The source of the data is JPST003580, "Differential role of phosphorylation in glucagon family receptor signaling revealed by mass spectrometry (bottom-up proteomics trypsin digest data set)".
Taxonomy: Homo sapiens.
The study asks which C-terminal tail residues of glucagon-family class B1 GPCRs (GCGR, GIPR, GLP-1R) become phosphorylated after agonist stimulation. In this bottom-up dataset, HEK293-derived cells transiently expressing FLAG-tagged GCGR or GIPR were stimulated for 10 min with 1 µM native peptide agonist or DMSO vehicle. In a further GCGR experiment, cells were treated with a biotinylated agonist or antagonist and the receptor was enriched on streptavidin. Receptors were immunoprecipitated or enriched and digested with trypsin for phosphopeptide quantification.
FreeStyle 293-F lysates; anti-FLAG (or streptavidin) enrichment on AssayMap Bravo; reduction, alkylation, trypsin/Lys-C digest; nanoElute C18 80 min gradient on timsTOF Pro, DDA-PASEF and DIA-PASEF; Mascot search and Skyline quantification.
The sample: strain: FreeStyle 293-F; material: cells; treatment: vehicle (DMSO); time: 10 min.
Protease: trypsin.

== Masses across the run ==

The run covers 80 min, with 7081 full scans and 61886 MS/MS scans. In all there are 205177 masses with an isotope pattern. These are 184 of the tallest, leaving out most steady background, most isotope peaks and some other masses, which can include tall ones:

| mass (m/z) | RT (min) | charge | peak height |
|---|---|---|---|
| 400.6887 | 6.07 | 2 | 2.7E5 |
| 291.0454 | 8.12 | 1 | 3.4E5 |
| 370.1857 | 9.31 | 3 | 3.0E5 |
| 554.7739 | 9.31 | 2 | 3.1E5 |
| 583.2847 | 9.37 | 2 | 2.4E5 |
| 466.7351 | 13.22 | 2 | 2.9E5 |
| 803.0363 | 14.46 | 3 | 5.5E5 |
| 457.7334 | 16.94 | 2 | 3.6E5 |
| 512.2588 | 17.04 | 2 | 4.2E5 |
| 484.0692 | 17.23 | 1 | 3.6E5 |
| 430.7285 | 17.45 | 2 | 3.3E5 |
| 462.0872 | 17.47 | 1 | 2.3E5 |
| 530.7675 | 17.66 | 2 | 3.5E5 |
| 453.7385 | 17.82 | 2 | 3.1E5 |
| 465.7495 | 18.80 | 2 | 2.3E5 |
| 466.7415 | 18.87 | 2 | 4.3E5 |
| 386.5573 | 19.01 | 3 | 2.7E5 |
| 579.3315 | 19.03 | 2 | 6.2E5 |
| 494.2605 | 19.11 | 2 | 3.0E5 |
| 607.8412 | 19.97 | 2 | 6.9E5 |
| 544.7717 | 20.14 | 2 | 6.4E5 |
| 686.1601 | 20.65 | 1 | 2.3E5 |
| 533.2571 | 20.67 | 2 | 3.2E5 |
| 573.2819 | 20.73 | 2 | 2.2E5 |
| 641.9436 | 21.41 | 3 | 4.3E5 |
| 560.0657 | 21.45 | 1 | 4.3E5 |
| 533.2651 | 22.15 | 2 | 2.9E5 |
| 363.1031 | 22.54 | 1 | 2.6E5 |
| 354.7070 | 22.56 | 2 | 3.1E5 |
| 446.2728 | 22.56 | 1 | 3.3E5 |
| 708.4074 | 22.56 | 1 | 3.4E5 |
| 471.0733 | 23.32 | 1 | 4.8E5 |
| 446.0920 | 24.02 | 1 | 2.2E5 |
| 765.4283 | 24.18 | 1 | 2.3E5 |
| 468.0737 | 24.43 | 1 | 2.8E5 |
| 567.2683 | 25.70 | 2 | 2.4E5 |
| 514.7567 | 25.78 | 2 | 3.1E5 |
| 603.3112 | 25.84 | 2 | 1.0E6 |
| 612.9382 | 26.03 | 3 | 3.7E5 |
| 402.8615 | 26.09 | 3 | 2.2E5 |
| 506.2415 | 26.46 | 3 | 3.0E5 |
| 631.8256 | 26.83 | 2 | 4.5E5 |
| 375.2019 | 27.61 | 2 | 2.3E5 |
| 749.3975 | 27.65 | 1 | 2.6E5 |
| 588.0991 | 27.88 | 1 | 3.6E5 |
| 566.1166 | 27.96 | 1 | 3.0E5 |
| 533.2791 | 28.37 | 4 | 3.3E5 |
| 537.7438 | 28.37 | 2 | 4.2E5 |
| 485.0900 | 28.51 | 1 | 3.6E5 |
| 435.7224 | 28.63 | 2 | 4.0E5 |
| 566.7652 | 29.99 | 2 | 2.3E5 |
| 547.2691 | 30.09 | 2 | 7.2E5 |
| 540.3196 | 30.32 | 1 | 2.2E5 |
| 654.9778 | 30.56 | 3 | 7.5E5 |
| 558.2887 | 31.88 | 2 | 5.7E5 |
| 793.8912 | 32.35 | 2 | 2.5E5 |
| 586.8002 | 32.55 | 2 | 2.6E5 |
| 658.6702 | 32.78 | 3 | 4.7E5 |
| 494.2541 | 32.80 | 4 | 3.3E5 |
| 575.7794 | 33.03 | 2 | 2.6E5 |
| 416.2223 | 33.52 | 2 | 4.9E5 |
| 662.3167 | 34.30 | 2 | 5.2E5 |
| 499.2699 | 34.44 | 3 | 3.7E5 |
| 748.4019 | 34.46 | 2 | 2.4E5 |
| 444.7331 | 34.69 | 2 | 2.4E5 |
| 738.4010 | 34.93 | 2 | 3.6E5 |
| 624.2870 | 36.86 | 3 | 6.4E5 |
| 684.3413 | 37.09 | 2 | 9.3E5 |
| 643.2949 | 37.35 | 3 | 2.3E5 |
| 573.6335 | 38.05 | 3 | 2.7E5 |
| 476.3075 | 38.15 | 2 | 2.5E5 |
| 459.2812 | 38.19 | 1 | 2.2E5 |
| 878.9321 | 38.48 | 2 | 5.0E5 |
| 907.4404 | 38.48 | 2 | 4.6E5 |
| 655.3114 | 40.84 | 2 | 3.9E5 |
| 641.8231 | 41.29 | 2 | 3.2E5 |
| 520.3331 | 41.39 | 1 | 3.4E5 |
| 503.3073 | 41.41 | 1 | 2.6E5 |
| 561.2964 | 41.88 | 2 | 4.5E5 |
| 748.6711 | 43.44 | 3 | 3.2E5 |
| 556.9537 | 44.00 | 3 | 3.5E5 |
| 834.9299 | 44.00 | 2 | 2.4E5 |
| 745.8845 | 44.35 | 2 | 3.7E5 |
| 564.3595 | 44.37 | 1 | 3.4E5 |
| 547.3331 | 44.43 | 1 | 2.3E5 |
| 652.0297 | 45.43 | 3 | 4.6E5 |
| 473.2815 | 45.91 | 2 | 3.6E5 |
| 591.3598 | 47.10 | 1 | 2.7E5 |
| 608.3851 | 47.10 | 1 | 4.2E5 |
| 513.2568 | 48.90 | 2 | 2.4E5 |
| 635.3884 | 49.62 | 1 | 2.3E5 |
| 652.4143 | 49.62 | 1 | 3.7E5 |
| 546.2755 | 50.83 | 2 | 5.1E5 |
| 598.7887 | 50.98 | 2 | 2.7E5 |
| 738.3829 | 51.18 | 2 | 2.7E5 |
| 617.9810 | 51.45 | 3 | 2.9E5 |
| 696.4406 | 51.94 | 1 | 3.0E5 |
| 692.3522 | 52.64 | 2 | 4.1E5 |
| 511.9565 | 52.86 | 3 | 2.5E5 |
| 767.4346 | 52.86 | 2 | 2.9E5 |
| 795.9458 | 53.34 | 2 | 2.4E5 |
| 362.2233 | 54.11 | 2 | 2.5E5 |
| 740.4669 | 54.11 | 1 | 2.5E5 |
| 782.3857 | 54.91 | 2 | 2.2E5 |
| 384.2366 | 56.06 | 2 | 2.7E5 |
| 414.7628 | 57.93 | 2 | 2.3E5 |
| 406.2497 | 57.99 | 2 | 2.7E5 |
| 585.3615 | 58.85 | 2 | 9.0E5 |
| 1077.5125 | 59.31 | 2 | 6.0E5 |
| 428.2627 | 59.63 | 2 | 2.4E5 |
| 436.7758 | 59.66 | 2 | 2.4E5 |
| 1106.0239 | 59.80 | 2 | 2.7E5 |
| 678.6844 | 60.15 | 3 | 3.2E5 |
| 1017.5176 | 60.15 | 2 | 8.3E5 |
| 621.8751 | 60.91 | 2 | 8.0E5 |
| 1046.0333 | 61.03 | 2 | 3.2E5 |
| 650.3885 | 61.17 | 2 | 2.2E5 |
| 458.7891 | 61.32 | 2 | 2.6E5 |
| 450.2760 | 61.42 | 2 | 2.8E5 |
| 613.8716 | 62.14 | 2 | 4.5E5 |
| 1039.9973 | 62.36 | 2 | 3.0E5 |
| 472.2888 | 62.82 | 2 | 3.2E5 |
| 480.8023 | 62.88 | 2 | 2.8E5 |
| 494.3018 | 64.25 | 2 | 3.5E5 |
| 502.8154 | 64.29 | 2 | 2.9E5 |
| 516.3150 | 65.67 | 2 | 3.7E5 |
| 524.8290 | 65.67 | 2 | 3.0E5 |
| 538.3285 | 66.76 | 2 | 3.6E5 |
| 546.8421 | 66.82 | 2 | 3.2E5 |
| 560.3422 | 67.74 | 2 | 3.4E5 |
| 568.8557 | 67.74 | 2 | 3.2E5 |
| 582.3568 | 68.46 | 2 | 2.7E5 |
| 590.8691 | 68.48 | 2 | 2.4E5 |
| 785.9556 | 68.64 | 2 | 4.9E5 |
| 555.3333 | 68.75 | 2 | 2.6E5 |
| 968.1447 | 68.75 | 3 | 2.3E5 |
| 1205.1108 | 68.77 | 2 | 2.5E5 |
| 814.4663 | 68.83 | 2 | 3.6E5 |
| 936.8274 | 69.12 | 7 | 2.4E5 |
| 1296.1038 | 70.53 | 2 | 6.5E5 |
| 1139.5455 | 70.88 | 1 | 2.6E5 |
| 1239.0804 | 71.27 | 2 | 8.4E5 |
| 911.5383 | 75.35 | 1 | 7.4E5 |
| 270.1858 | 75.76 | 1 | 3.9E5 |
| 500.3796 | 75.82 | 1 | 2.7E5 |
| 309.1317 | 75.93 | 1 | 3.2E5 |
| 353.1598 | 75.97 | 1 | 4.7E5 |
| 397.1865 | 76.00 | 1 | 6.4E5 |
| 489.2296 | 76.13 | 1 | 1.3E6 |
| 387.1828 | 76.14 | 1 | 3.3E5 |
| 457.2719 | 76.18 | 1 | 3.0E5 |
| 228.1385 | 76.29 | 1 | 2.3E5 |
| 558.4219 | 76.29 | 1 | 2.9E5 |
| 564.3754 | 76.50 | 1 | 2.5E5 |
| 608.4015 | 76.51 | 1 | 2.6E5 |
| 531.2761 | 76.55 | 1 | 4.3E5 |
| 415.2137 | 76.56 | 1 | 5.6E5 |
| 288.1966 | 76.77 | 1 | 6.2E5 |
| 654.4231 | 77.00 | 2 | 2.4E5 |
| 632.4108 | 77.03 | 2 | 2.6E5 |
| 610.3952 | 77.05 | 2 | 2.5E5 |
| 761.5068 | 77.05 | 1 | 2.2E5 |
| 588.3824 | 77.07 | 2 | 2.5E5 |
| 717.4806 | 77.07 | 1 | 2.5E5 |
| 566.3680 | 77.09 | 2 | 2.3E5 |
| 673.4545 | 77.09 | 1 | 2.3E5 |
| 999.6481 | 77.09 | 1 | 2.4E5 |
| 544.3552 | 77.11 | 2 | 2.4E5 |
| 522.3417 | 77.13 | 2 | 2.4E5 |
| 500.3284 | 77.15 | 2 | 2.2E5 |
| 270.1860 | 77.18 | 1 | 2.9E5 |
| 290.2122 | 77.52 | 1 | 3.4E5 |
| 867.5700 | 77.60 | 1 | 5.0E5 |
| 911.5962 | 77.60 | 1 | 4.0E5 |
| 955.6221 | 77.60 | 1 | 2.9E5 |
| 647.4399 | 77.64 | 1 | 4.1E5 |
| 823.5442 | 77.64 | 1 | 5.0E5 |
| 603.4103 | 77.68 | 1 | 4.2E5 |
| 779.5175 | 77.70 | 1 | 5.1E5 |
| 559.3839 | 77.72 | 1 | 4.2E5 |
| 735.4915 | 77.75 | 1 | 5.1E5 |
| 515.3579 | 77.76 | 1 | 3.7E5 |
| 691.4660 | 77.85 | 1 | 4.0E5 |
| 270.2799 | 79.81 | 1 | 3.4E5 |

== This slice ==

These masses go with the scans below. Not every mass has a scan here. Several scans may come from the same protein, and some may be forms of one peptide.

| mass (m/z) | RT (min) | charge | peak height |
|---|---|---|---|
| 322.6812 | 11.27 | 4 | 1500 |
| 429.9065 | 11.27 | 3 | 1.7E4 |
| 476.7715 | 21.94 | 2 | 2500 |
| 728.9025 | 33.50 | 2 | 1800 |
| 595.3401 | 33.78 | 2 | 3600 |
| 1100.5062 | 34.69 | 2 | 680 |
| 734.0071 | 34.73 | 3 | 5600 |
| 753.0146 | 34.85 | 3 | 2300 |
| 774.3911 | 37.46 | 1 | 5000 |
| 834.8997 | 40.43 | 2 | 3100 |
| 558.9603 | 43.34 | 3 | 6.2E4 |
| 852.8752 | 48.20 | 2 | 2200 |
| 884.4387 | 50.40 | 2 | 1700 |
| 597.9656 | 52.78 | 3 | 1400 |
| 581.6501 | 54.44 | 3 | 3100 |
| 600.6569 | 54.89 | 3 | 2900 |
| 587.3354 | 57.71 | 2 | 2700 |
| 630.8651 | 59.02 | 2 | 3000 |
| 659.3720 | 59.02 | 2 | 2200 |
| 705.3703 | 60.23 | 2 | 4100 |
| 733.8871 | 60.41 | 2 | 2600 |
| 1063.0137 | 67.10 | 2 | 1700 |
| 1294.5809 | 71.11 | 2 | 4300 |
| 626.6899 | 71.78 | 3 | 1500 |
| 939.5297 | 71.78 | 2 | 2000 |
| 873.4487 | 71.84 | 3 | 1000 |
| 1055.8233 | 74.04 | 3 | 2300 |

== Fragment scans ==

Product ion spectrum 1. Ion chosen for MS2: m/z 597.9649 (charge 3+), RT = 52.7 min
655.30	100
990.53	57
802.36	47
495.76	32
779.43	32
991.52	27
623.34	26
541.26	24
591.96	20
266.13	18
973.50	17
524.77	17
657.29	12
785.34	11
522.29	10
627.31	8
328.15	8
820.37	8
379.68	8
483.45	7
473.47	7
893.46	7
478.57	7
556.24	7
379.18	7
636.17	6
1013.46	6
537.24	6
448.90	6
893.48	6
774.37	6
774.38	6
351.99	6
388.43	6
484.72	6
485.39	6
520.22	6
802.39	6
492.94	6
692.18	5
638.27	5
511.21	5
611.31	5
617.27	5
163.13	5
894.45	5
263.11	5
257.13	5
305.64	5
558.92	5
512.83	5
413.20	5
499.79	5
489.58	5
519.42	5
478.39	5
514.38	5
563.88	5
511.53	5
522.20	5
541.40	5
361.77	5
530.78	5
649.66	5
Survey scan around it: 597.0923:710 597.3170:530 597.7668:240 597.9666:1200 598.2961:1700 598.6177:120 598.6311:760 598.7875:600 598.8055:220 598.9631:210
Likeliest peptide: [Carbamidomethyl]-AHFQNFPNGVTDFIK
Certainty: tentative, 55%
Could also be: AH[Carbamidomethyl]FQNFPNGVTDFIK [speculative, 20%]; other [speculative, 25%]
Positional isomers that this scan does not fully resolve.
From: Transportin-1 (TNPO1, Q92973), if the peptide is right
Fragment annotation, assuming the first:
- 266.13: b(2)
- 328.15: b(5)²⁺
- 413.20: b(3)
- 495.76: y(9)²⁺
- 522.29: y(4)
- 541.26: b(4)
- 591.96: parent-H2O³⁺
- 623.34: y(5)
- 638.27: b(5)-NH3
- 655.30: b(5)
- 774.37: a(6)
- 779.43: y(7)
- 785.34: b(6)-NH3
- 802.36: b(6)
- 893.48: y(8)
- 973.50: y(9)-NH3
- 990.53: y(9)
- 1013.46: b(8)

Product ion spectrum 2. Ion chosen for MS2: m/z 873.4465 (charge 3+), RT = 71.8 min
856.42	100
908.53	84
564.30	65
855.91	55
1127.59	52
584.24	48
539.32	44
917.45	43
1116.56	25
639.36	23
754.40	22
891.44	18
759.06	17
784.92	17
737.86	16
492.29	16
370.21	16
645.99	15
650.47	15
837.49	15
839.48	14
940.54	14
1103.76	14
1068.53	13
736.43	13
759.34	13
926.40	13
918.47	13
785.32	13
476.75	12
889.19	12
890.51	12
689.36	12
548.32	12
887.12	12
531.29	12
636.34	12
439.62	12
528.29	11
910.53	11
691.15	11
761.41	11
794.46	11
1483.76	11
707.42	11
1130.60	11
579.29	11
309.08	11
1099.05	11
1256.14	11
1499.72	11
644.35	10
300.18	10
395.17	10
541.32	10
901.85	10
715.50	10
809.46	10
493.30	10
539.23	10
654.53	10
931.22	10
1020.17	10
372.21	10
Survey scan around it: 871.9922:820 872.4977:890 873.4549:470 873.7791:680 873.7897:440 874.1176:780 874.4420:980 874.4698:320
Likeliest peptide: AQVAPVSALAPGGNSGNPIYDFFLGR
Certainty: good, 90%
Could also be: none
From: Delta(14)-sterol reductase TM7SF2 (TM7SF2, O76062)
Fragment annotation:
- 370.21: b(4)
- 492.29: y(4)
- 539.32: internal PVSALA
- 548.32: b(6)-H2O
- 564.30: y(9)²⁺
- 636.34: b(7)-NH3
- 639.36: y(5)
- 754.40: y(6)
- 837.49: b(9)
- 855.91: y(16)²⁺
- 856.42: y(16)²⁺ iso1
- 890.51: b(10)-H2O
- 891.44: y(17)²⁺
- 908.53: b(10)
- 917.45: y(7)
- 1116.56: y(22)-NH3²⁺
- 1127.59: y(9)
- 1499.72: y(13)

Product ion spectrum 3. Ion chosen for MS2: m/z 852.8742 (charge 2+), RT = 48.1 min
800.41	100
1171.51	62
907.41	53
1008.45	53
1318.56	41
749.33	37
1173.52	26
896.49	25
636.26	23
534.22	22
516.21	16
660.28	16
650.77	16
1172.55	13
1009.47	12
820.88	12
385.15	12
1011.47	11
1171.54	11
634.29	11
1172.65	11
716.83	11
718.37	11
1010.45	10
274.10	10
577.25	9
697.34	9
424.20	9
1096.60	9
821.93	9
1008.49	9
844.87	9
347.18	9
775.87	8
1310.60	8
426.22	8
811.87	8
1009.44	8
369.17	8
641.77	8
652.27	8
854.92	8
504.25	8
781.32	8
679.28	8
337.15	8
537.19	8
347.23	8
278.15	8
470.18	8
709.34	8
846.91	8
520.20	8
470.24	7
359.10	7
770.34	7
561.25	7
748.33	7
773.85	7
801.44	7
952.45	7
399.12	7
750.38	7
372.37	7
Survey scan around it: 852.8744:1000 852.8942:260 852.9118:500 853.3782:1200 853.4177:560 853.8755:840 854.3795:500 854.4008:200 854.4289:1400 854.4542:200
Likeliest peptide: GTDIM[Oxidation]YTGTLDC[Carbamidomethyl]WR
Certainty: firm, 99%
Could also be: none
From: ADP/ATP translocase 2 (SLC25A5, P05141)
Fragment annotation:
- 274.10: b(3)
- 369.17: b(4)-H2O
- 516.21: b(5)-H2O
- 534.22: b(5)
- 577.25: y(9)-H2O²⁺
- 636.26: y(4)
- 650.77: y(10)-H2O²⁺
- 679.28: b(6)-H2O
- 749.33: y(5)
- 773.85: y(12)²⁺
- 907.41: y(7)
- 1008.45: y(8)
- 1171.51: y(9)
- 1318.56: y(10)

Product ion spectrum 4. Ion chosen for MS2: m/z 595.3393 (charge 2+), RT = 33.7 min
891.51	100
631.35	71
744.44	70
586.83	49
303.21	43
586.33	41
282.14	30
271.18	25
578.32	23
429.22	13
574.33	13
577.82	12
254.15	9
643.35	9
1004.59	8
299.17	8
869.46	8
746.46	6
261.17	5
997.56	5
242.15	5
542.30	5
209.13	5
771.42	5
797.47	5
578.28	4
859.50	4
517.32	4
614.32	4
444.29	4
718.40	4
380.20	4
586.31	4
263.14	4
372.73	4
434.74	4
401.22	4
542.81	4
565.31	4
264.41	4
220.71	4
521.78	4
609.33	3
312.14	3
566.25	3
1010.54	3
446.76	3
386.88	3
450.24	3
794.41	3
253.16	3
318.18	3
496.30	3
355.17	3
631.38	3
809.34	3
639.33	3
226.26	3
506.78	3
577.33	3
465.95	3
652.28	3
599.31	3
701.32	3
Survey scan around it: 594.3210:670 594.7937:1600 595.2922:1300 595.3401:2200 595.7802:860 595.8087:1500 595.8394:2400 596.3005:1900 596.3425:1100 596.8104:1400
Likeliest peptide: no reliable match

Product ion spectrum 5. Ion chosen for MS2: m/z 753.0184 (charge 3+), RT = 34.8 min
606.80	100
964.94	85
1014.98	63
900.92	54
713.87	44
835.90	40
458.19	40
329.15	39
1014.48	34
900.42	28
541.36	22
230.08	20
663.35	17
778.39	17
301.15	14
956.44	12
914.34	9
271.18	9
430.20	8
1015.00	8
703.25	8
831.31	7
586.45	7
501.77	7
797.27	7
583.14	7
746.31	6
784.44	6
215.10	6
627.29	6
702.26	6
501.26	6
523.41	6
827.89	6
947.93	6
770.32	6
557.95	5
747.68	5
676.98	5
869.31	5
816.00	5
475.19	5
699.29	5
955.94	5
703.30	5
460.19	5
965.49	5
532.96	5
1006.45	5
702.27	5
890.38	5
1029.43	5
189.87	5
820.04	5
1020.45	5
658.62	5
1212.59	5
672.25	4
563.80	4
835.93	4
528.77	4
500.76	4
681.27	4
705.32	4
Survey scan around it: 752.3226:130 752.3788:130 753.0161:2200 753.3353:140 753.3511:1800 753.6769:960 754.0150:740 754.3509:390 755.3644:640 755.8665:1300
Likeliest peptide: [Carbamidomethyl]-GDVEEDETIPDSEQDIRPR
Certainty: fair, 75%
Could also be: other [speculative, 25%]
From: Transportin-1 (TNPO1, Q92973), if the peptide is right
Fragment annotation:
- 215.10: internal DV
- 230.08: b(2)
- 271.18: y(4)²⁺
- 301.15: a(3)
- 329.15: b(3)
- 458.19: b(4)
- 500.76: y(8)²⁺
- 541.36: y(4)
- 606.80: y(10)²⁺
- 663.35: y(11)²⁺
- 672.25: internal PDSEQD
- 702.26: b(6)
- 713.87: y(12)²⁺
- 778.39: y(13)²⁺
- 784.44: y(6)
- 831.31: b(7)
- 835.90: y(14)²⁺
- 900.42: y(15)²⁺
- 900.92: y(15)²⁺ iso1
- 914.34: b(8)-H2O
- 955.94: y(16)-H2O²⁺
- 956.44: y(16)-NH3²⁺
- 964.94: y(16)²⁺
- 1014.48: y(17)²⁺
- 1014.98: y(17)²⁺ iso1
- 1212.59: y(10)

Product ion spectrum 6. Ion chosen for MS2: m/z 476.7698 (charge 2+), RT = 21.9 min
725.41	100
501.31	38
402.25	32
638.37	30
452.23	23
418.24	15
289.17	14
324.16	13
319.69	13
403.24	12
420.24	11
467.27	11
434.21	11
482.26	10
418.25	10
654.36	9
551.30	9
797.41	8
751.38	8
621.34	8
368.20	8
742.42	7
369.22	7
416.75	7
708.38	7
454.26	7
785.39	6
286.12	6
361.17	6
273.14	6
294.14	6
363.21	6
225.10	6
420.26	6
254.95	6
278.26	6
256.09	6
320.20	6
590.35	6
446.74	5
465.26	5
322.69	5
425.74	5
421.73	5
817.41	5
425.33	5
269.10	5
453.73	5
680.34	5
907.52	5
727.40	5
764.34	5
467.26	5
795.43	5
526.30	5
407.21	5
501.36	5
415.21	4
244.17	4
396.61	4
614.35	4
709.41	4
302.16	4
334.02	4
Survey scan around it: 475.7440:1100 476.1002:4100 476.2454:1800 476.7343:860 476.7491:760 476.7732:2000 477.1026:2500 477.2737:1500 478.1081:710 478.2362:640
Likeliest peptide: no confident match

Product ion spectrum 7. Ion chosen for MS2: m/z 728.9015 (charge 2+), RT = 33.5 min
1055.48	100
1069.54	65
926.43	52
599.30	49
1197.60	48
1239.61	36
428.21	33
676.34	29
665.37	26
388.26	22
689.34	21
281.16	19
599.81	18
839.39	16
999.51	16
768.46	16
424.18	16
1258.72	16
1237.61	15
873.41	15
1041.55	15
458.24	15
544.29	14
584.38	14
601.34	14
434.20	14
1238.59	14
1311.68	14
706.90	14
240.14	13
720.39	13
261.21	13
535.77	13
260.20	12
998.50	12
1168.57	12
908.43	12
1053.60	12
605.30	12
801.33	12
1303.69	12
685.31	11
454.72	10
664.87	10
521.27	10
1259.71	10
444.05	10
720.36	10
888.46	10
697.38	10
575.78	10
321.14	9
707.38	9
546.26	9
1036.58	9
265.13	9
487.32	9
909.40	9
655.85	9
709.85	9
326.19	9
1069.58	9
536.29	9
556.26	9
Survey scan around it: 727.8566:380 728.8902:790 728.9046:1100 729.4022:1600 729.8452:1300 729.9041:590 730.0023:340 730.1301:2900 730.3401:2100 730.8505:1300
Likeliest peptide: [Carbamidomethyl]-AAGFERPSPVQLK
Certainty: good, 85%
Could also be: other [speculative, 15%]
From: Probable ATP-dependent RNA helicase DDX20 (DDX20, Q9UHI6)
Fragment annotation:
- 260.20: y(2)
- 388.26: y(3)
- 428.21: b(8)-H2O²⁺
- 487.32: y(4)
- 584.38: y(5)
- 599.30: b(11)²⁺
- 655.85: b(12)²⁺
- 664.87: y(12)²⁺
- 689.34: b(6)
- 720.39: parent-NH3²⁺
- 768.46: y(7)
- 873.41: b(8)
- 1036.58: y(9)-NH3
- 1053.60: y(9)
- 1069.54: b(10)
- 1197.60: b(11)
- 1311.68: y(12)-NH3

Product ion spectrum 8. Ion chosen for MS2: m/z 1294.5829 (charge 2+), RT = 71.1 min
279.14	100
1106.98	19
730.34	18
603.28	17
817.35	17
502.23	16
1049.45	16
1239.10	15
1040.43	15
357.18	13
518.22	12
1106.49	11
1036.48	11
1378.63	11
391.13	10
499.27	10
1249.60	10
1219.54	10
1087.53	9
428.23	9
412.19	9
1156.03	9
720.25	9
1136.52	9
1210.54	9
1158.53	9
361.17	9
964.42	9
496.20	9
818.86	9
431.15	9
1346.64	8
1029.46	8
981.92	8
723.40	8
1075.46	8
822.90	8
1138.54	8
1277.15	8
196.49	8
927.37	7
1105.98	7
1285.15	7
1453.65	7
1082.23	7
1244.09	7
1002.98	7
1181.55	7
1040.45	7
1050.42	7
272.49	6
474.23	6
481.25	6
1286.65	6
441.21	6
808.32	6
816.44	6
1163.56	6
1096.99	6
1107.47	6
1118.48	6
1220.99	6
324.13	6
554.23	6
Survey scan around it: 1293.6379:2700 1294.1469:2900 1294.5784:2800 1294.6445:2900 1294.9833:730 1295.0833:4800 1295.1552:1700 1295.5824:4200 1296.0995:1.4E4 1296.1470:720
Likeliest peptide: VQEAAC[Carbamidomethyl]SAFATLEEEAC[Carbamidomethyl]TELVPY
Certainty: good, 90%
Could also be: none
From: Transportin-1 (TNPO1, Q92973) (or a close relative)
Fragment annotation:
- 279.14: y(2)
- 357.18: b(3)
- 481.25: b(5)-H2O
- 817.35: b(8)
- 964.42: b(9)
- 1136.52: b(11)
- 1210.54: y(10)
- 1249.60: b(12)
- 1378.63: b(13)

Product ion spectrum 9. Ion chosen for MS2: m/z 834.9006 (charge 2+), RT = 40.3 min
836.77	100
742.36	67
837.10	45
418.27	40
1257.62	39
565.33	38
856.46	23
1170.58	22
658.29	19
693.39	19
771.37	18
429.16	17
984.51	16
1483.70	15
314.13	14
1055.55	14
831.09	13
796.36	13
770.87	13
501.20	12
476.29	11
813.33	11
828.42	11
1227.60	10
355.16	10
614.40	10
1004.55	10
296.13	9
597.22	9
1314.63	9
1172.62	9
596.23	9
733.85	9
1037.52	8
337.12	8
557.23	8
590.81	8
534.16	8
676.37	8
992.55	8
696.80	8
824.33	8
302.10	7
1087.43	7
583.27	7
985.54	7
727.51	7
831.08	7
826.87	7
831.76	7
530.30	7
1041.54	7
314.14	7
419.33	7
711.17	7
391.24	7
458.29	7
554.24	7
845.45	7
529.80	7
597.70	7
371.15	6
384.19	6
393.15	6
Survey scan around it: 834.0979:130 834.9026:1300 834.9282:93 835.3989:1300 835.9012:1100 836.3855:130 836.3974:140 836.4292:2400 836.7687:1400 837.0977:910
Likeliest peptide: [Carbamidomethyl]-AGPESDAQYQFTGIK
Certainty: fair, 75%
Could also be: other [speculative, 25%]
From: ATP synthase F(0) complex subunit k, mitochondrial (ATP5MK, Q96IX5), if the peptide is right
Fragment annotation:
- 418.27: y(4)
- 429.16: internal PESD
- 565.33: y(5)
- 596.23: b(6)-H2O
- 676.37: y(6)-NH3
- 693.39: y(6)
- 733.85: y(13)-NH3²⁺
- 742.36: y(13)²⁺
- 770.87: y(14)²⁺
- 771.37: y(14)²⁺ iso1
- 813.33: b(8)
- 856.46: y(7)
- 984.51: y(8)
- 1055.55: y(9)
- 1087.43: b(10)-NH3
- 1170.58: y(10)
- 1257.62: y(11)
- 1483.70: y(13)

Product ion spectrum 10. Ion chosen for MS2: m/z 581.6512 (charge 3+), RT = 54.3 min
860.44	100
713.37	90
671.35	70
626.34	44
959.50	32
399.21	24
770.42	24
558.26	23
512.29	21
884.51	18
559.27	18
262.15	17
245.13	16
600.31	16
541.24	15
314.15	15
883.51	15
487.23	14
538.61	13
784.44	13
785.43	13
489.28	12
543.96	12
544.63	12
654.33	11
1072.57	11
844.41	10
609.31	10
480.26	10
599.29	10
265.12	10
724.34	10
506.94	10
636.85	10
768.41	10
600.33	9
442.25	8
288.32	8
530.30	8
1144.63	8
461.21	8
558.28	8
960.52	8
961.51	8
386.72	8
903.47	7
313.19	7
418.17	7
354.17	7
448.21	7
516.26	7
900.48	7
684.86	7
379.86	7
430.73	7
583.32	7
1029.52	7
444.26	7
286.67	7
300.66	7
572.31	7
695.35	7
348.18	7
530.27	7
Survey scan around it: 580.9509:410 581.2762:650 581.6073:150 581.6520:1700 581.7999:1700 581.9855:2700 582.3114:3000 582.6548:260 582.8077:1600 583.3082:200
Likeliest peptide: IPFNQALVFSNLHSR
Certainty: firm, 99%
Could also be: none
From: Probable ATP-dependent RNA helicase DDX20 (DDX20, Q9UHI6)
Fragment annotation:
- 245.13: y(2)-NH3
- 262.15: y(2)
- 313.19: internal QAL
- 314.15: internal NQA
- 348.18: y(6)-H2O²⁺
- 399.21: y(3)
- 480.26: y(8)²⁺
- 487.23: internal PFNQ
- 512.29: y(4)
- 543.96: y(14)³⁺
- 572.31: y(10)²⁺
- 600.31: b(5)
- 609.31: y(5)-NH3
- 626.34: y(5)
- 654.33: b(6)-NH3
- 671.35: b(6)
- 684.86: y(12)-NH3²⁺
- 695.35: y(6)-H2O
- 713.37: y(6)
- 784.44: b(7)
- 860.44: y(7)
- 883.51: b(8)
- 959.50: y(8)
- 1072.57: y(9)

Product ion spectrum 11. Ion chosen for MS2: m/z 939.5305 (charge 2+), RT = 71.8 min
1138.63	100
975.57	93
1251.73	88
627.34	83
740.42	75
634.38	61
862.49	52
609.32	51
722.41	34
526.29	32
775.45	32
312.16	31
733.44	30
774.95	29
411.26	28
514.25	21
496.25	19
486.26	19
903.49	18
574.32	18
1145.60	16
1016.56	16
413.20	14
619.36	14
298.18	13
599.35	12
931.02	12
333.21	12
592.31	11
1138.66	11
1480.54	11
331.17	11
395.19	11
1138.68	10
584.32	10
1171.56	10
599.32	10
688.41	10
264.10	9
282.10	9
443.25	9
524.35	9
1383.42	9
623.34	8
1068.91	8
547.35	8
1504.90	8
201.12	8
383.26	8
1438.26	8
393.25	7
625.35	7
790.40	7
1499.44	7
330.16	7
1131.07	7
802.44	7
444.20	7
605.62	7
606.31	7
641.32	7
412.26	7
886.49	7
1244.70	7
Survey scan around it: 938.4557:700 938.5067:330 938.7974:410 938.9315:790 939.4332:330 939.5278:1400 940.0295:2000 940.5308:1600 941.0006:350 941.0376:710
Likeliest peptide: LTDPSLLYLEVSTLVSK
Certainty: firm, 99%
Could also be: none
From: Exocyst complex component 3 (EXOC3, O60645)
Fragment annotation:
- 298.18: internal PSL
- 312.16: b(3)-H2O
- 330.16: b(3)
- 333.21: y(3)
- 411.26: internal PSLL
- 413.20: internal DPSL
- 486.26: a(5)
- 496.25: b(5)-H2O
- 514.25: b(5)
- 547.35: y(5)
- 574.32: internal PSLLY
- 609.32: b(6)-H2O
- 627.34: b(6)
- 634.38: y(6)
- 722.41: b(7)-H2O
- 733.44: y(7)
- 740.42: b(7)
- 774.95: y(14)²⁺
- 775.45: y(14)²⁺ iso1
- 862.49: y(8)
- 903.49: b(8)
- 931.02: parent-NH3²⁺
- 975.57: y(9)
- 1016.56: b(9)
- 1138.63: y(10)
- 1145.60: b(10)
- 1244.70: b(11)
- 1251.73: y(11)

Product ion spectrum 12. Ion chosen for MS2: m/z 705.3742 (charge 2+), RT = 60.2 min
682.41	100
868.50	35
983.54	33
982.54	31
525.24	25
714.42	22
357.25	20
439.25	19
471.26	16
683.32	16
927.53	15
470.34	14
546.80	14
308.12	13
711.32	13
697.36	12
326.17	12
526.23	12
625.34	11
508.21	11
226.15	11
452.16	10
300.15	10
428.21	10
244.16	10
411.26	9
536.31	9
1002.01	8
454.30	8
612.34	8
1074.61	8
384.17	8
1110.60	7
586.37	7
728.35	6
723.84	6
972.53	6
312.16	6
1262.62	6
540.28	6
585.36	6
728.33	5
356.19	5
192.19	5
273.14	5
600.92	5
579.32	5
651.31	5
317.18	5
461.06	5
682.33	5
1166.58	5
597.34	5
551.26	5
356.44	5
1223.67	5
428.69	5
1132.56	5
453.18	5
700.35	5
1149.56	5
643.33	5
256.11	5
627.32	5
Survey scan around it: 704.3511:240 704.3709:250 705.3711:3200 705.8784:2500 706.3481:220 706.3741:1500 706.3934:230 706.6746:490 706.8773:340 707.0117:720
Likeliest peptide: GELQNWPDLLPK
Certainty: firm, 99%
Could also be: none
From: Transportin-1 (TNPO1, Q92973)
Fragment annotation:
- 226.15: y(2)-H2O
- 244.16: y(2)
- 300.15: b(3)
- 326.17: internal PDL
- 356.19: internal LQN
- 357.25: y(3)
- 428.21: b(4)
- 439.25: internal PDLL
- 470.34: y(4)
- 525.24: b(5)-NH3
- 536.31: internal PDLLP
- 546.80: y(9)-H2O²⁺
- 585.36: y(5)
- 612.34: y(10)²⁺
- 682.41: y(6)
- 711.32: b(6)-NH3
- 728.33: b(6)
- 868.50: y(7)
- 982.54: y(8)
- 983.54: y(8) iso1
- 1110.60: y(9)
- 1149.56: b(10)-NH3
- 1166.58: b(10)
- 1223.67: y(10)

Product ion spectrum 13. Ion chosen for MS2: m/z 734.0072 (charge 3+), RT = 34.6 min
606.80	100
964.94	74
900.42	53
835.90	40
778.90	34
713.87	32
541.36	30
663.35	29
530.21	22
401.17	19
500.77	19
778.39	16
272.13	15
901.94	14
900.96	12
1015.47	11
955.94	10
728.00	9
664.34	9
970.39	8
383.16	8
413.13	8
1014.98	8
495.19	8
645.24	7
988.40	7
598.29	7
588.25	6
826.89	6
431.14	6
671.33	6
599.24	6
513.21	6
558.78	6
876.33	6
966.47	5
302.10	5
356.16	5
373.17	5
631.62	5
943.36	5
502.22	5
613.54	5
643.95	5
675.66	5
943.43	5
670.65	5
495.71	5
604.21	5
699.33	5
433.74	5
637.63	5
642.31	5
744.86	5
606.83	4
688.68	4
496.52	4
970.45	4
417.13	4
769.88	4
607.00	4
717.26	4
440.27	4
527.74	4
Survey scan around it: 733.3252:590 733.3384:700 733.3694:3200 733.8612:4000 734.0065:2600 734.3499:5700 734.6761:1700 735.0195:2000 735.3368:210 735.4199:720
Likeliest peptide: GDVEEDETIPDSEQDIRPR
Certainty: firm, 99%
Could also be: none
From: Transportin-1 (TNPO1, Q92973)
Fragment annotation:
- 272.13: b(3)
- 373.17: a(4)
- 383.16: b(4)-H2O
- 401.17: b(4)
- 500.77: y(8)²⁺
- 530.21: b(5)
- 541.36: y(4)
- 598.29: y(10)-NH3²⁺
- 606.80: y(10)²⁺
- 645.24: b(6)
- 663.35: y(11)²⁺
- 713.87: y(12)²⁺
- 728.00: parent-H2O³⁺
- 769.88: y(13)-NH3²⁺
- 778.39: y(13)²⁺
- 826.89: y(14)-H2O²⁺
- 835.90: y(14)²⁺
- 900.42: y(15)²⁺
- 955.94: y(16)-H2O²⁺
- 964.94: y(16)²⁺
- 970.39: b(9)-H2O
- 988.40: b(9)

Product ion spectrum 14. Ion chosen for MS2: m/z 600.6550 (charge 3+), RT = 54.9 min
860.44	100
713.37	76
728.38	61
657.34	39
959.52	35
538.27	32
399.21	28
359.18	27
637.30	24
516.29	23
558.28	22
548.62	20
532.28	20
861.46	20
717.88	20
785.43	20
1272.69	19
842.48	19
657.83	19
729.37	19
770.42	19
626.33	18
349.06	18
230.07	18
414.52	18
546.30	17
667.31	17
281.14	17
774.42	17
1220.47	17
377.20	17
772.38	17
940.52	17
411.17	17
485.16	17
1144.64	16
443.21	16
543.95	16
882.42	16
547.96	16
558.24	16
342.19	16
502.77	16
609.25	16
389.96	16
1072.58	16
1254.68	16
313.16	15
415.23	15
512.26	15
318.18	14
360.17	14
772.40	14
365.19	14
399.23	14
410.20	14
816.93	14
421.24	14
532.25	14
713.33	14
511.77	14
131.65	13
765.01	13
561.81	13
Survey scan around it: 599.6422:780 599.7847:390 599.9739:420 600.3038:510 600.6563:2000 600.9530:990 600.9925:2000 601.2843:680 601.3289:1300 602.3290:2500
Against scan 10, this peptide measures about 57.01 Da heavier. Recurring here: scan 10's y(3), y(5), y(6), y(7), y(8) and y(9). Shifted by that mass: that scan's b(6) to 728.38, b(8) to 940.52.
Likeliest peptide: [Carbamidomethyl]-IPFNQALVFSNLHSR
Certainty: fair, 75%
Could also be: other [speculative, 25%]
From: Probable ATP-dependent RNA helicase DDX20 (DDX20, Q9UHI6), if the peptide is right
Fragment annotation:
- 365.19: internal NLH
- 399.21: y(3)
- 415.23: b(3)
- 626.33: y(5)
- 657.34: b(5)
- 713.37: y(6)
- 728.38: b(6)
- 860.44: y(7)
- 940.52: b(8)
- 959.52: y(8)
- 1072.58: y(9)
- 1254.68: y(11)-NH3

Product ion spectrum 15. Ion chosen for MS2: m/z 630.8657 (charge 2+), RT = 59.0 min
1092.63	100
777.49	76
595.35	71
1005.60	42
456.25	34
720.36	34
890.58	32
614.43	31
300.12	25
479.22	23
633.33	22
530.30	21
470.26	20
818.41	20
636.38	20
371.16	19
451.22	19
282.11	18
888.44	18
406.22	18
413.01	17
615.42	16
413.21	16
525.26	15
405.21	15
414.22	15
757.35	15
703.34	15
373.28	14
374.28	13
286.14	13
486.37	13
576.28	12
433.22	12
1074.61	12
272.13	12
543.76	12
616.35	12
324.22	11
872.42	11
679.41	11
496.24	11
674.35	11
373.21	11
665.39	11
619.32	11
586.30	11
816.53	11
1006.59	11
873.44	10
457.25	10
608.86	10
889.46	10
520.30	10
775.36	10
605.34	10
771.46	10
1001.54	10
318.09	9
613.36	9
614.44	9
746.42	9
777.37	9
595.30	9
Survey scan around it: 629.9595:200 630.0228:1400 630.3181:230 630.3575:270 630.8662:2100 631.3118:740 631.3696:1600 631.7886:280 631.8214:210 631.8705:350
Likeliest peptide: APSDLYQIILK
Certainty: firm, 99%
Could also be: none
From: Calpain-1 catalytic subunit (CAPN1, P07384)
Fragment annotation:
- 282.11: internal PSD-H2O
- 300.12: internal PSD
- 371.16: b(4)
- 373.28: y(3)
- 405.21: internal LYQ
- 413.21: internal PSDL
- 479.22: internal SDLY
- 486.37: y(4)
- 595.35: y(10)²⁺
- 614.43: y(5)
- 757.35: b(7)-H2O
- 775.36: b(7)
- 777.49: y(6)
- 890.58: y(7)
- 1001.54: b(9)
- 1005.60: y(8)
- 1092.63: y(9)

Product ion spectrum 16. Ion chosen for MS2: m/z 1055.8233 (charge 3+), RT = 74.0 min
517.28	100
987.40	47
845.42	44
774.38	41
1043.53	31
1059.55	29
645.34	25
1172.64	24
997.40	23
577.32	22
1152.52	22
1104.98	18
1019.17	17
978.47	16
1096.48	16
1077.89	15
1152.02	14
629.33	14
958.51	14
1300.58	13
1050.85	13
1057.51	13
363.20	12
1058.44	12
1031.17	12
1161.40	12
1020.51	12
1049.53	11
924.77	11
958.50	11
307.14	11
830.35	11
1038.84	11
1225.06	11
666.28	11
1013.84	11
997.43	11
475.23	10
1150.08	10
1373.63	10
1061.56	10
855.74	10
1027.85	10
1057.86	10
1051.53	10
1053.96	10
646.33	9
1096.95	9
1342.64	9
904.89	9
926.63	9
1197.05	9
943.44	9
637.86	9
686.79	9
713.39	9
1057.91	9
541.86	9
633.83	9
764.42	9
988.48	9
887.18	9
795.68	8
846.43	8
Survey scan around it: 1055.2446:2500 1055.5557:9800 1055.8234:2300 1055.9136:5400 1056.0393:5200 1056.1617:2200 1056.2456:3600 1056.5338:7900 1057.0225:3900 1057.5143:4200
Likeliest peptide: [Carbamidomethyl]-TQDQDENVALEAC[Carbamidomethyl]EFWLTLAEQPIC[Carbamidomethyl]K
Certainty: speculative, 25%
Could also be: other [fair, 75%]
From: Transportin-1 (TNPO1, Q92973), if the peptide is right
Fragment annotation:
- 307.14: y(2)
- 517.28: y(4)
- 645.34: y(5)
- 774.38: y(6)
- 845.42: y(7)
- 958.50: y(8)
- 987.40: b(8)
- 1058.44: b(9)
- 1059.55: y(9)
- 1172.64: y(10)
- 1300.58: b(11)

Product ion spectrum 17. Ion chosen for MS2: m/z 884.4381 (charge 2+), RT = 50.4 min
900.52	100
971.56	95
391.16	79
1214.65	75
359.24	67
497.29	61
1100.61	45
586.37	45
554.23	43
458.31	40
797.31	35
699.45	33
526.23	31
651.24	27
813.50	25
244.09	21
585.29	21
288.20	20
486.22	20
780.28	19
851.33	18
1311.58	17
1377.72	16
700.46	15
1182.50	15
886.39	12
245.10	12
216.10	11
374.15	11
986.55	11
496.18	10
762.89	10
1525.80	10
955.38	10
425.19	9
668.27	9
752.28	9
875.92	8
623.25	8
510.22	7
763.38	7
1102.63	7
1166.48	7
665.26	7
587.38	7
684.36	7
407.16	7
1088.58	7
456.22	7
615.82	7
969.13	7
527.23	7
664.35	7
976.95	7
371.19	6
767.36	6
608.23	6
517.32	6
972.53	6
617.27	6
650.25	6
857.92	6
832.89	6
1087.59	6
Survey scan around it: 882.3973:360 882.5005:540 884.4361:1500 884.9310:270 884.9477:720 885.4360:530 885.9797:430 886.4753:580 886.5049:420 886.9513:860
Likeliest peptide: [Carbamidomethyl]-GEFYNEASNLQVAIR
Certainty: fair, 65%
Could also be: GE[Carbamidomethyl]FYNEASNLQVAIR [speculative, 5%]; other [speculative, 30%]
Positional isomers that this scan does not fully resolve.
From: NADH dehydrogenase [ubiquinone] flavoprotein 1, mitochondrial (NDUFV1, P49821), if the peptide is right
Fragment annotation, assuming the first:
- 216.10: a(2)
- 244.09: b(2)
- 288.20: y(2)
- 359.24: y(3)
- 391.16: b(3)
- 407.16: internal YNE
- 458.31: y(4)
- 526.23: a(4)
- 554.23: b(4)
- 586.37: y(5)
- 650.25: b(5)-H2O
- 651.24: b(5)-NH3
- 668.27: b(5)
- 699.45: y(6)
- 762.89: y(13)²⁺
- 780.28: b(6)-NH3
- 797.31: b(6)
- 813.50: y(7)
- 851.33: b(7)-NH3
- 875.92: parent-NH3²⁺
- 900.52: y(8)
- 955.38: b(8)
- 971.56: y(9)
- 1100.61: y(10)
- 1182.50: b(10)
- 1214.65: y(11)
- 1377.72: y(12)

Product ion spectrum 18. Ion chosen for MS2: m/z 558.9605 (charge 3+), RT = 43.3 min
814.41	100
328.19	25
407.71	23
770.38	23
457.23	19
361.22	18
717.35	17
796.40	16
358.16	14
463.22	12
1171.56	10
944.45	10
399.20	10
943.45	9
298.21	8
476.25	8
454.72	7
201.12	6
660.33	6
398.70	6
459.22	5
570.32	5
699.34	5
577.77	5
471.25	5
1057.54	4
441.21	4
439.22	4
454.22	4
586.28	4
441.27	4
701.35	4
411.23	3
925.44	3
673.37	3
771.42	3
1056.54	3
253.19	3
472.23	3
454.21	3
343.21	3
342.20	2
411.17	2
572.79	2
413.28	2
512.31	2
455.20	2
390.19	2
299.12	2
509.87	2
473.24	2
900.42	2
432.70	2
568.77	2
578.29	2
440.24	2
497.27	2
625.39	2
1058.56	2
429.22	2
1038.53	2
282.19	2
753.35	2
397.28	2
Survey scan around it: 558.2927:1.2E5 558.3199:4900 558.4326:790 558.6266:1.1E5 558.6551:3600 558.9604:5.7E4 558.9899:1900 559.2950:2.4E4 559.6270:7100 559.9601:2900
Likeliest peptide: not identified

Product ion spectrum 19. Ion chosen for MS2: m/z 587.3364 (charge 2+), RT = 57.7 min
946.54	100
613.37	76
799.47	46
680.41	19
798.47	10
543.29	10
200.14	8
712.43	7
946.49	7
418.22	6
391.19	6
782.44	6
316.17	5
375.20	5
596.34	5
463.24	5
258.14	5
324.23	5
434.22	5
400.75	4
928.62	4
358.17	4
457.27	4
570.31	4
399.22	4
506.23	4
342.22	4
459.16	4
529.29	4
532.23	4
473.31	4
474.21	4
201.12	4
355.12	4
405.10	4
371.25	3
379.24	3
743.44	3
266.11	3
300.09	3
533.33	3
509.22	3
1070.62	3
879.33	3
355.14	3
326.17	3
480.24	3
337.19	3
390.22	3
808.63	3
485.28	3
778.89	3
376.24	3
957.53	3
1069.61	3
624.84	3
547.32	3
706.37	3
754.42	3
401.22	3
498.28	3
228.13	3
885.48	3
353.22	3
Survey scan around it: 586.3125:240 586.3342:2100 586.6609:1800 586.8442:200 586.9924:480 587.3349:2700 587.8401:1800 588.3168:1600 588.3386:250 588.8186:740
Likeliest peptide: NIFSVPEIVR
Certainty: good, 90%
Could also be: none
From: Exocyst complex component 3 (EXOC3, O60645)
Fragment annotation:
- 200.14: a(2)
- 326.17: internal VPE
- 375.20: b(3)
- 543.29: b(5)-H2O
- 596.34: y(5)-NH3
- 613.37: y(5)
- 712.43: y(6)
- 782.44: y(7)-NH3
- 799.47: y(7)
- 946.54: y(8)

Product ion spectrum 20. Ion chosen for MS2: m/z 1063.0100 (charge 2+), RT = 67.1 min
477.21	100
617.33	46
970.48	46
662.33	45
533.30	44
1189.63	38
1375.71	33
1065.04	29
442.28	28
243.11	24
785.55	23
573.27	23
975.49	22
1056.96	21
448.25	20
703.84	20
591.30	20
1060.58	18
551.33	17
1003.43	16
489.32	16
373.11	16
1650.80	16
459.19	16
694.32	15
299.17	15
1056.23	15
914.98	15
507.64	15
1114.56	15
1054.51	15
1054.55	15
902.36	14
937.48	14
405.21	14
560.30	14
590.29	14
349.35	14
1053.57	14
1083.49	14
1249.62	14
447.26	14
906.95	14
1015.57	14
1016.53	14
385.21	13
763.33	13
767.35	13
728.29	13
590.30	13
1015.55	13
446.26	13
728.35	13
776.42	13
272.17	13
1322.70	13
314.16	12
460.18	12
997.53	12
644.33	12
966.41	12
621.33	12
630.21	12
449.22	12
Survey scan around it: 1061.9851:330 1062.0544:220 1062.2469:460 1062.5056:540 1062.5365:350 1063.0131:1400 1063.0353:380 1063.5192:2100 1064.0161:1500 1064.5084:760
Likeliest peptide: [Carbamidomethyl]-GAGAYIC[Carbamidomethyl]GEETALIESIEGK
Certainty: fair, 70%
Could also be: other [speculative, 30%]
From: NADH dehydrogenase [ubiquinone] flavoprotein 1, mitochondrial (NDUFV1, P49821), if the peptide is right
Fragment annotation:
- 243.11: b(3)
- 446.26: y(4)
- 449.22: a(5)
- 460.18: internal IC[Carbamidomethyl]GE
- 477.21: b(5)
- 533.30: y(5)
- 590.29: b(6)
- 644.33: y(6)-H2O
- 662.33: y(6)
- 970.48: y(18)²⁺
- 1054.51: parent-NH3²⁺
- 1060.58: y(10)
- 1189.63: y(11)
- 1375.71: y(13)

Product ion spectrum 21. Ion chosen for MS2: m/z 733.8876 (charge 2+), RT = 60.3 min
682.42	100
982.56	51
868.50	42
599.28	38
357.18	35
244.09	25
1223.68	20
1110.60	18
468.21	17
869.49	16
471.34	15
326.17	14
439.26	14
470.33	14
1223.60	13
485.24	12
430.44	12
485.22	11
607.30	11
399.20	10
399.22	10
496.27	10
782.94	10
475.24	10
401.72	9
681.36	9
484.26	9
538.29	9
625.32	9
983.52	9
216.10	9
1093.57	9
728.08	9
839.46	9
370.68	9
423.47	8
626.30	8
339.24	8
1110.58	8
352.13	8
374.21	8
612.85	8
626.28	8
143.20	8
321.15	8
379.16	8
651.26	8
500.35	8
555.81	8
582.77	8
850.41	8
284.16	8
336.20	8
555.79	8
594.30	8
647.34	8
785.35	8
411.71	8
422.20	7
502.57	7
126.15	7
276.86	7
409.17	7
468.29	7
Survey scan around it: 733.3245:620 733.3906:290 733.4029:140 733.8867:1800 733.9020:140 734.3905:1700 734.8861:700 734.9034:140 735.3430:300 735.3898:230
Compared with scan 12, this peptide measures about 57.03 Da heavier. The peaks in common include scan 12's y(4), y(6), y(7), y(9) and y(10). Shifted by that mass: that scan's b(3) to 357.18, b(4) to 485.24, b(6) to 785.35, b(10) to 1223.60.
Likeliest peptide: [Carbamidomethyl]-GELQNWPDLLPK
Certainty: fair, 75%
Could also be: other [speculative, 25%]
From: Transportin-1 (TNPO1, Q92973), if the peptide is right
Fragment annotation:
- 216.10: a(2)
- 244.09: b(2)
- 326.17: internal PDL
- 339.24: y(3)-H2O
- 357.18: b(3)
- 439.26: internal PDLL
- 468.21: b(4)-NH3
- 470.33: y(4)
- 485.24: b(4)
- 555.81: y(9)²⁺
- 599.28: b(5)
- 682.42: y(6)
- 785.35: b(6)
- 868.50: y(7)
- 1093.57: y(9)-NH3
- 1110.60: y(9)
- 1223.60: b(10)
- 1223.68: y(10)

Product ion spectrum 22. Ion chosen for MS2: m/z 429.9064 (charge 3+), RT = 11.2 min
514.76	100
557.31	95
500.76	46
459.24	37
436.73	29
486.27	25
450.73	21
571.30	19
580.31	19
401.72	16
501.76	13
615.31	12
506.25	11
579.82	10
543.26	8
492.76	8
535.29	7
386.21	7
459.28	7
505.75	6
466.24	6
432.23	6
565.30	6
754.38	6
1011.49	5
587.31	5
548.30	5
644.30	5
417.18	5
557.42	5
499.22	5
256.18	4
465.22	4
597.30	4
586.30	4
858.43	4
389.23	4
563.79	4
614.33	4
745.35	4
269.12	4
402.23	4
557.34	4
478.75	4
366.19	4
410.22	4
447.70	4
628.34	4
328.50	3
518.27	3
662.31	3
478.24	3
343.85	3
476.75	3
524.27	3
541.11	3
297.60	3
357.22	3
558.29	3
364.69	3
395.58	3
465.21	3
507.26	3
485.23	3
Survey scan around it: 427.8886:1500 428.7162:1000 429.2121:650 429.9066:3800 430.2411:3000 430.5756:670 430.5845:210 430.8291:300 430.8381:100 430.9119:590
Likeliest peptide: VRTEEREQIK
Certainty: firm, 99%
Could also be: none
From: Keratin, type II cytoskeletal 5 (KRT5, P13647) (or a close relative), a common contaminant
Fragment annotation:
- 256.18: b(2)
- 357.22: b(3)
- 386.21: b(6)²⁺
- 401.72: y(6)²⁺
- 450.73: b(7)²⁺
- 466.24: y(7)²⁺
- 486.27: b(4)
- 505.75: b(8)-H2O²⁺
- 506.25: b(8)-NH3²⁺
- 514.76: b(8)²⁺
- 571.30: b(9)²⁺
- 586.30: y(9)-NH3²⁺
- 587.31: a(5)
- 597.30: b(5)-H2O
- 615.31: b(5)
- 754.38: b(6)-NH3
- 1011.49: b(8)-NH3

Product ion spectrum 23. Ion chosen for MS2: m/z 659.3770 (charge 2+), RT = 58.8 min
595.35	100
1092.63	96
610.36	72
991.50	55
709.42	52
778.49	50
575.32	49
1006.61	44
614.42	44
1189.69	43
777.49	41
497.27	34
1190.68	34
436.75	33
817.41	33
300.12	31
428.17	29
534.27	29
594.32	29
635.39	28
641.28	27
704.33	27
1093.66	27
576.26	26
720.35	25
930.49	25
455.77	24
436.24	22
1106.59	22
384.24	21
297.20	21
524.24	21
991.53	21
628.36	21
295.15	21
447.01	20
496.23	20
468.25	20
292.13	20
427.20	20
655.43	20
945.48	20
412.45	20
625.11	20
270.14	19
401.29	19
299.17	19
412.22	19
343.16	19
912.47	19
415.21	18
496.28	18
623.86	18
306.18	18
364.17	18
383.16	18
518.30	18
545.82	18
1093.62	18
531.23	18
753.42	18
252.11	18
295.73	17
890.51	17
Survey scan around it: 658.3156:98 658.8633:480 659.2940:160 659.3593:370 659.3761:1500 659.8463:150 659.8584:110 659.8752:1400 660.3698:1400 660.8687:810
Against scan 15, this peptide measures about 57.02 Da heavier. Shared peaks include that scan's y(5), y(6), y(9) and y(10)²⁺. Shifted by that mass: scan 15's b(4) to 428.17.
Likeliest peptide: [Carbamidomethyl]-APSDLYQIILK
Certainty: good, 85%
Could also be: other [speculative, 15%]
From: Calpain-1 catalytic subunit (CAPN1, P07384)
Fragment annotation:
- 300.12: internal PSD
- 428.17: b(4)
- 518.30: internal LYQI
- 595.35: y(10)²⁺
- 614.42: y(5)
- 704.33: b(6)
- 777.49: y(6)
- 945.48: b(8)
- 1092.63: y(9)
- 1189.69: y(10)

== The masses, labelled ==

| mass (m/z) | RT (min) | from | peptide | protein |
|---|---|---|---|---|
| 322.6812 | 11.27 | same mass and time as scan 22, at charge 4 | VRTEEREQIK | KRT5 (or a close relative), a contaminant |
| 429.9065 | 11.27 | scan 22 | VRTEEREQIK | KRT5 (or a close relative), a contaminant |
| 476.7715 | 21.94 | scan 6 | no label | - |
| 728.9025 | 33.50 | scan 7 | [Carbamidomethyl]-AAGFERPSPVQLK | DDX20 |
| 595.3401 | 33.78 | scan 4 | no label | - |
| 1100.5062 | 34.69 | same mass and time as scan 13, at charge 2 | GDVEEDETIPDSEQDIRPR | TNPO1 |
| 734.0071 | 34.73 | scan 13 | GDVEEDETIPDSEQDIRPR | TNPO1 |
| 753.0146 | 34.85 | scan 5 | [Carbamidomethyl]-GDVEEDETIPDSEQDIRPR (uncertain) | TNPO1, if the peptide is right |
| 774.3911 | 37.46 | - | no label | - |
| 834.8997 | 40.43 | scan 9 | [Carbamidomethyl]-AGPESDAQYQFTGIK (uncertain) | ATP5MK, if the peptide is right |
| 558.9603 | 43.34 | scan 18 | no label | - |
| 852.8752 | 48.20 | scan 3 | GTDIM[Oxidation]YTGTLDC[Carbamidomethyl]WR | SLC25A5 |
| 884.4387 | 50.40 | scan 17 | [Carbamidomethyl]-GEFYNEASNLQVAIR (uncertain) | NDUFV1, if the peptide is right |
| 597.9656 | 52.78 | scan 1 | [Carbamidomethyl]-AHFQNFPNGVTDFIK (uncertain) | TNPO1, if the peptide is right |
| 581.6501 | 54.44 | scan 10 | IPFNQALVFSNLHSR | DDX20 |
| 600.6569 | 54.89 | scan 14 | [Carbamidomethyl]-IPFNQALVFSNLHSR (uncertain) | DDX20, if the peptide is right |
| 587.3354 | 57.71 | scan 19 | NIFSVPEIVR | EXOC3 |
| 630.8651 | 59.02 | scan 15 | APSDLYQIILK | CAPN1 |
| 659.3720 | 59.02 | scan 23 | [Carbamidomethyl]-APSDLYQIILK | CAPN1 |
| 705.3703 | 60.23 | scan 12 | GELQNWPDLLPK | TNPO1 |
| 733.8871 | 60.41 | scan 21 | [Carbamidomethyl]-GELQNWPDLLPK (uncertain) | TNPO1, if the peptide is right |
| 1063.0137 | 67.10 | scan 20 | [Carbamidomethyl]-GAGAYIC[Carbamidomethyl]GEETALIESIEGK (uncertain) | NDUFV1, if the peptide is right |
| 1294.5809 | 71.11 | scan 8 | VQEAAC[Carbamidomethyl]SAFATLEEEAC[Carbamidomethyl]TELVPY | TNPO1 (or a close relative) |
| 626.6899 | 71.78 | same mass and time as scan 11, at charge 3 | LTDPSLLYLEVSTLVSK | EXOC3 |
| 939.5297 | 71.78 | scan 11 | LTDPSLLYLEVSTLVSK | EXOC3 |
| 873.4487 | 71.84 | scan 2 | AQVAPVSALAPGGNSGNPIYDFFLGR | TM7SF2 |
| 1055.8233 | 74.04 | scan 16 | [Carbamidomethyl]-TQDQDENVALEAC[Carbamidomethyl]EFWLTLAEQPIC[Carbamidomethyl]K (only a guess) | TNPO1, if the peptide is right |

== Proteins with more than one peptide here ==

- Scans 7 and 10: 2 peptides of Probable ATP-dependent RNA helicase DDX20 (DDX20, Q9UHI6). These scans cover residues 79-91 and 307-321 of its 824 residues. Scan 14 may belong here too.
- Scans 8, 12 and 13: 3 peptides of Transportin-1 (TNPO1, Q92973). These scans cover residues 129-140, 328-346 and 504-526 of its 898 residues. 1 of the peptides could also come from a close relative. Scans 1, 5, 16 and 21 may belong here too.
- Scans 11 and 19: 2 peptides of Exocyst complex component 3 (EXOC3, O60645). These scans cover residues 118-127 and 668-684 of its 745 residues.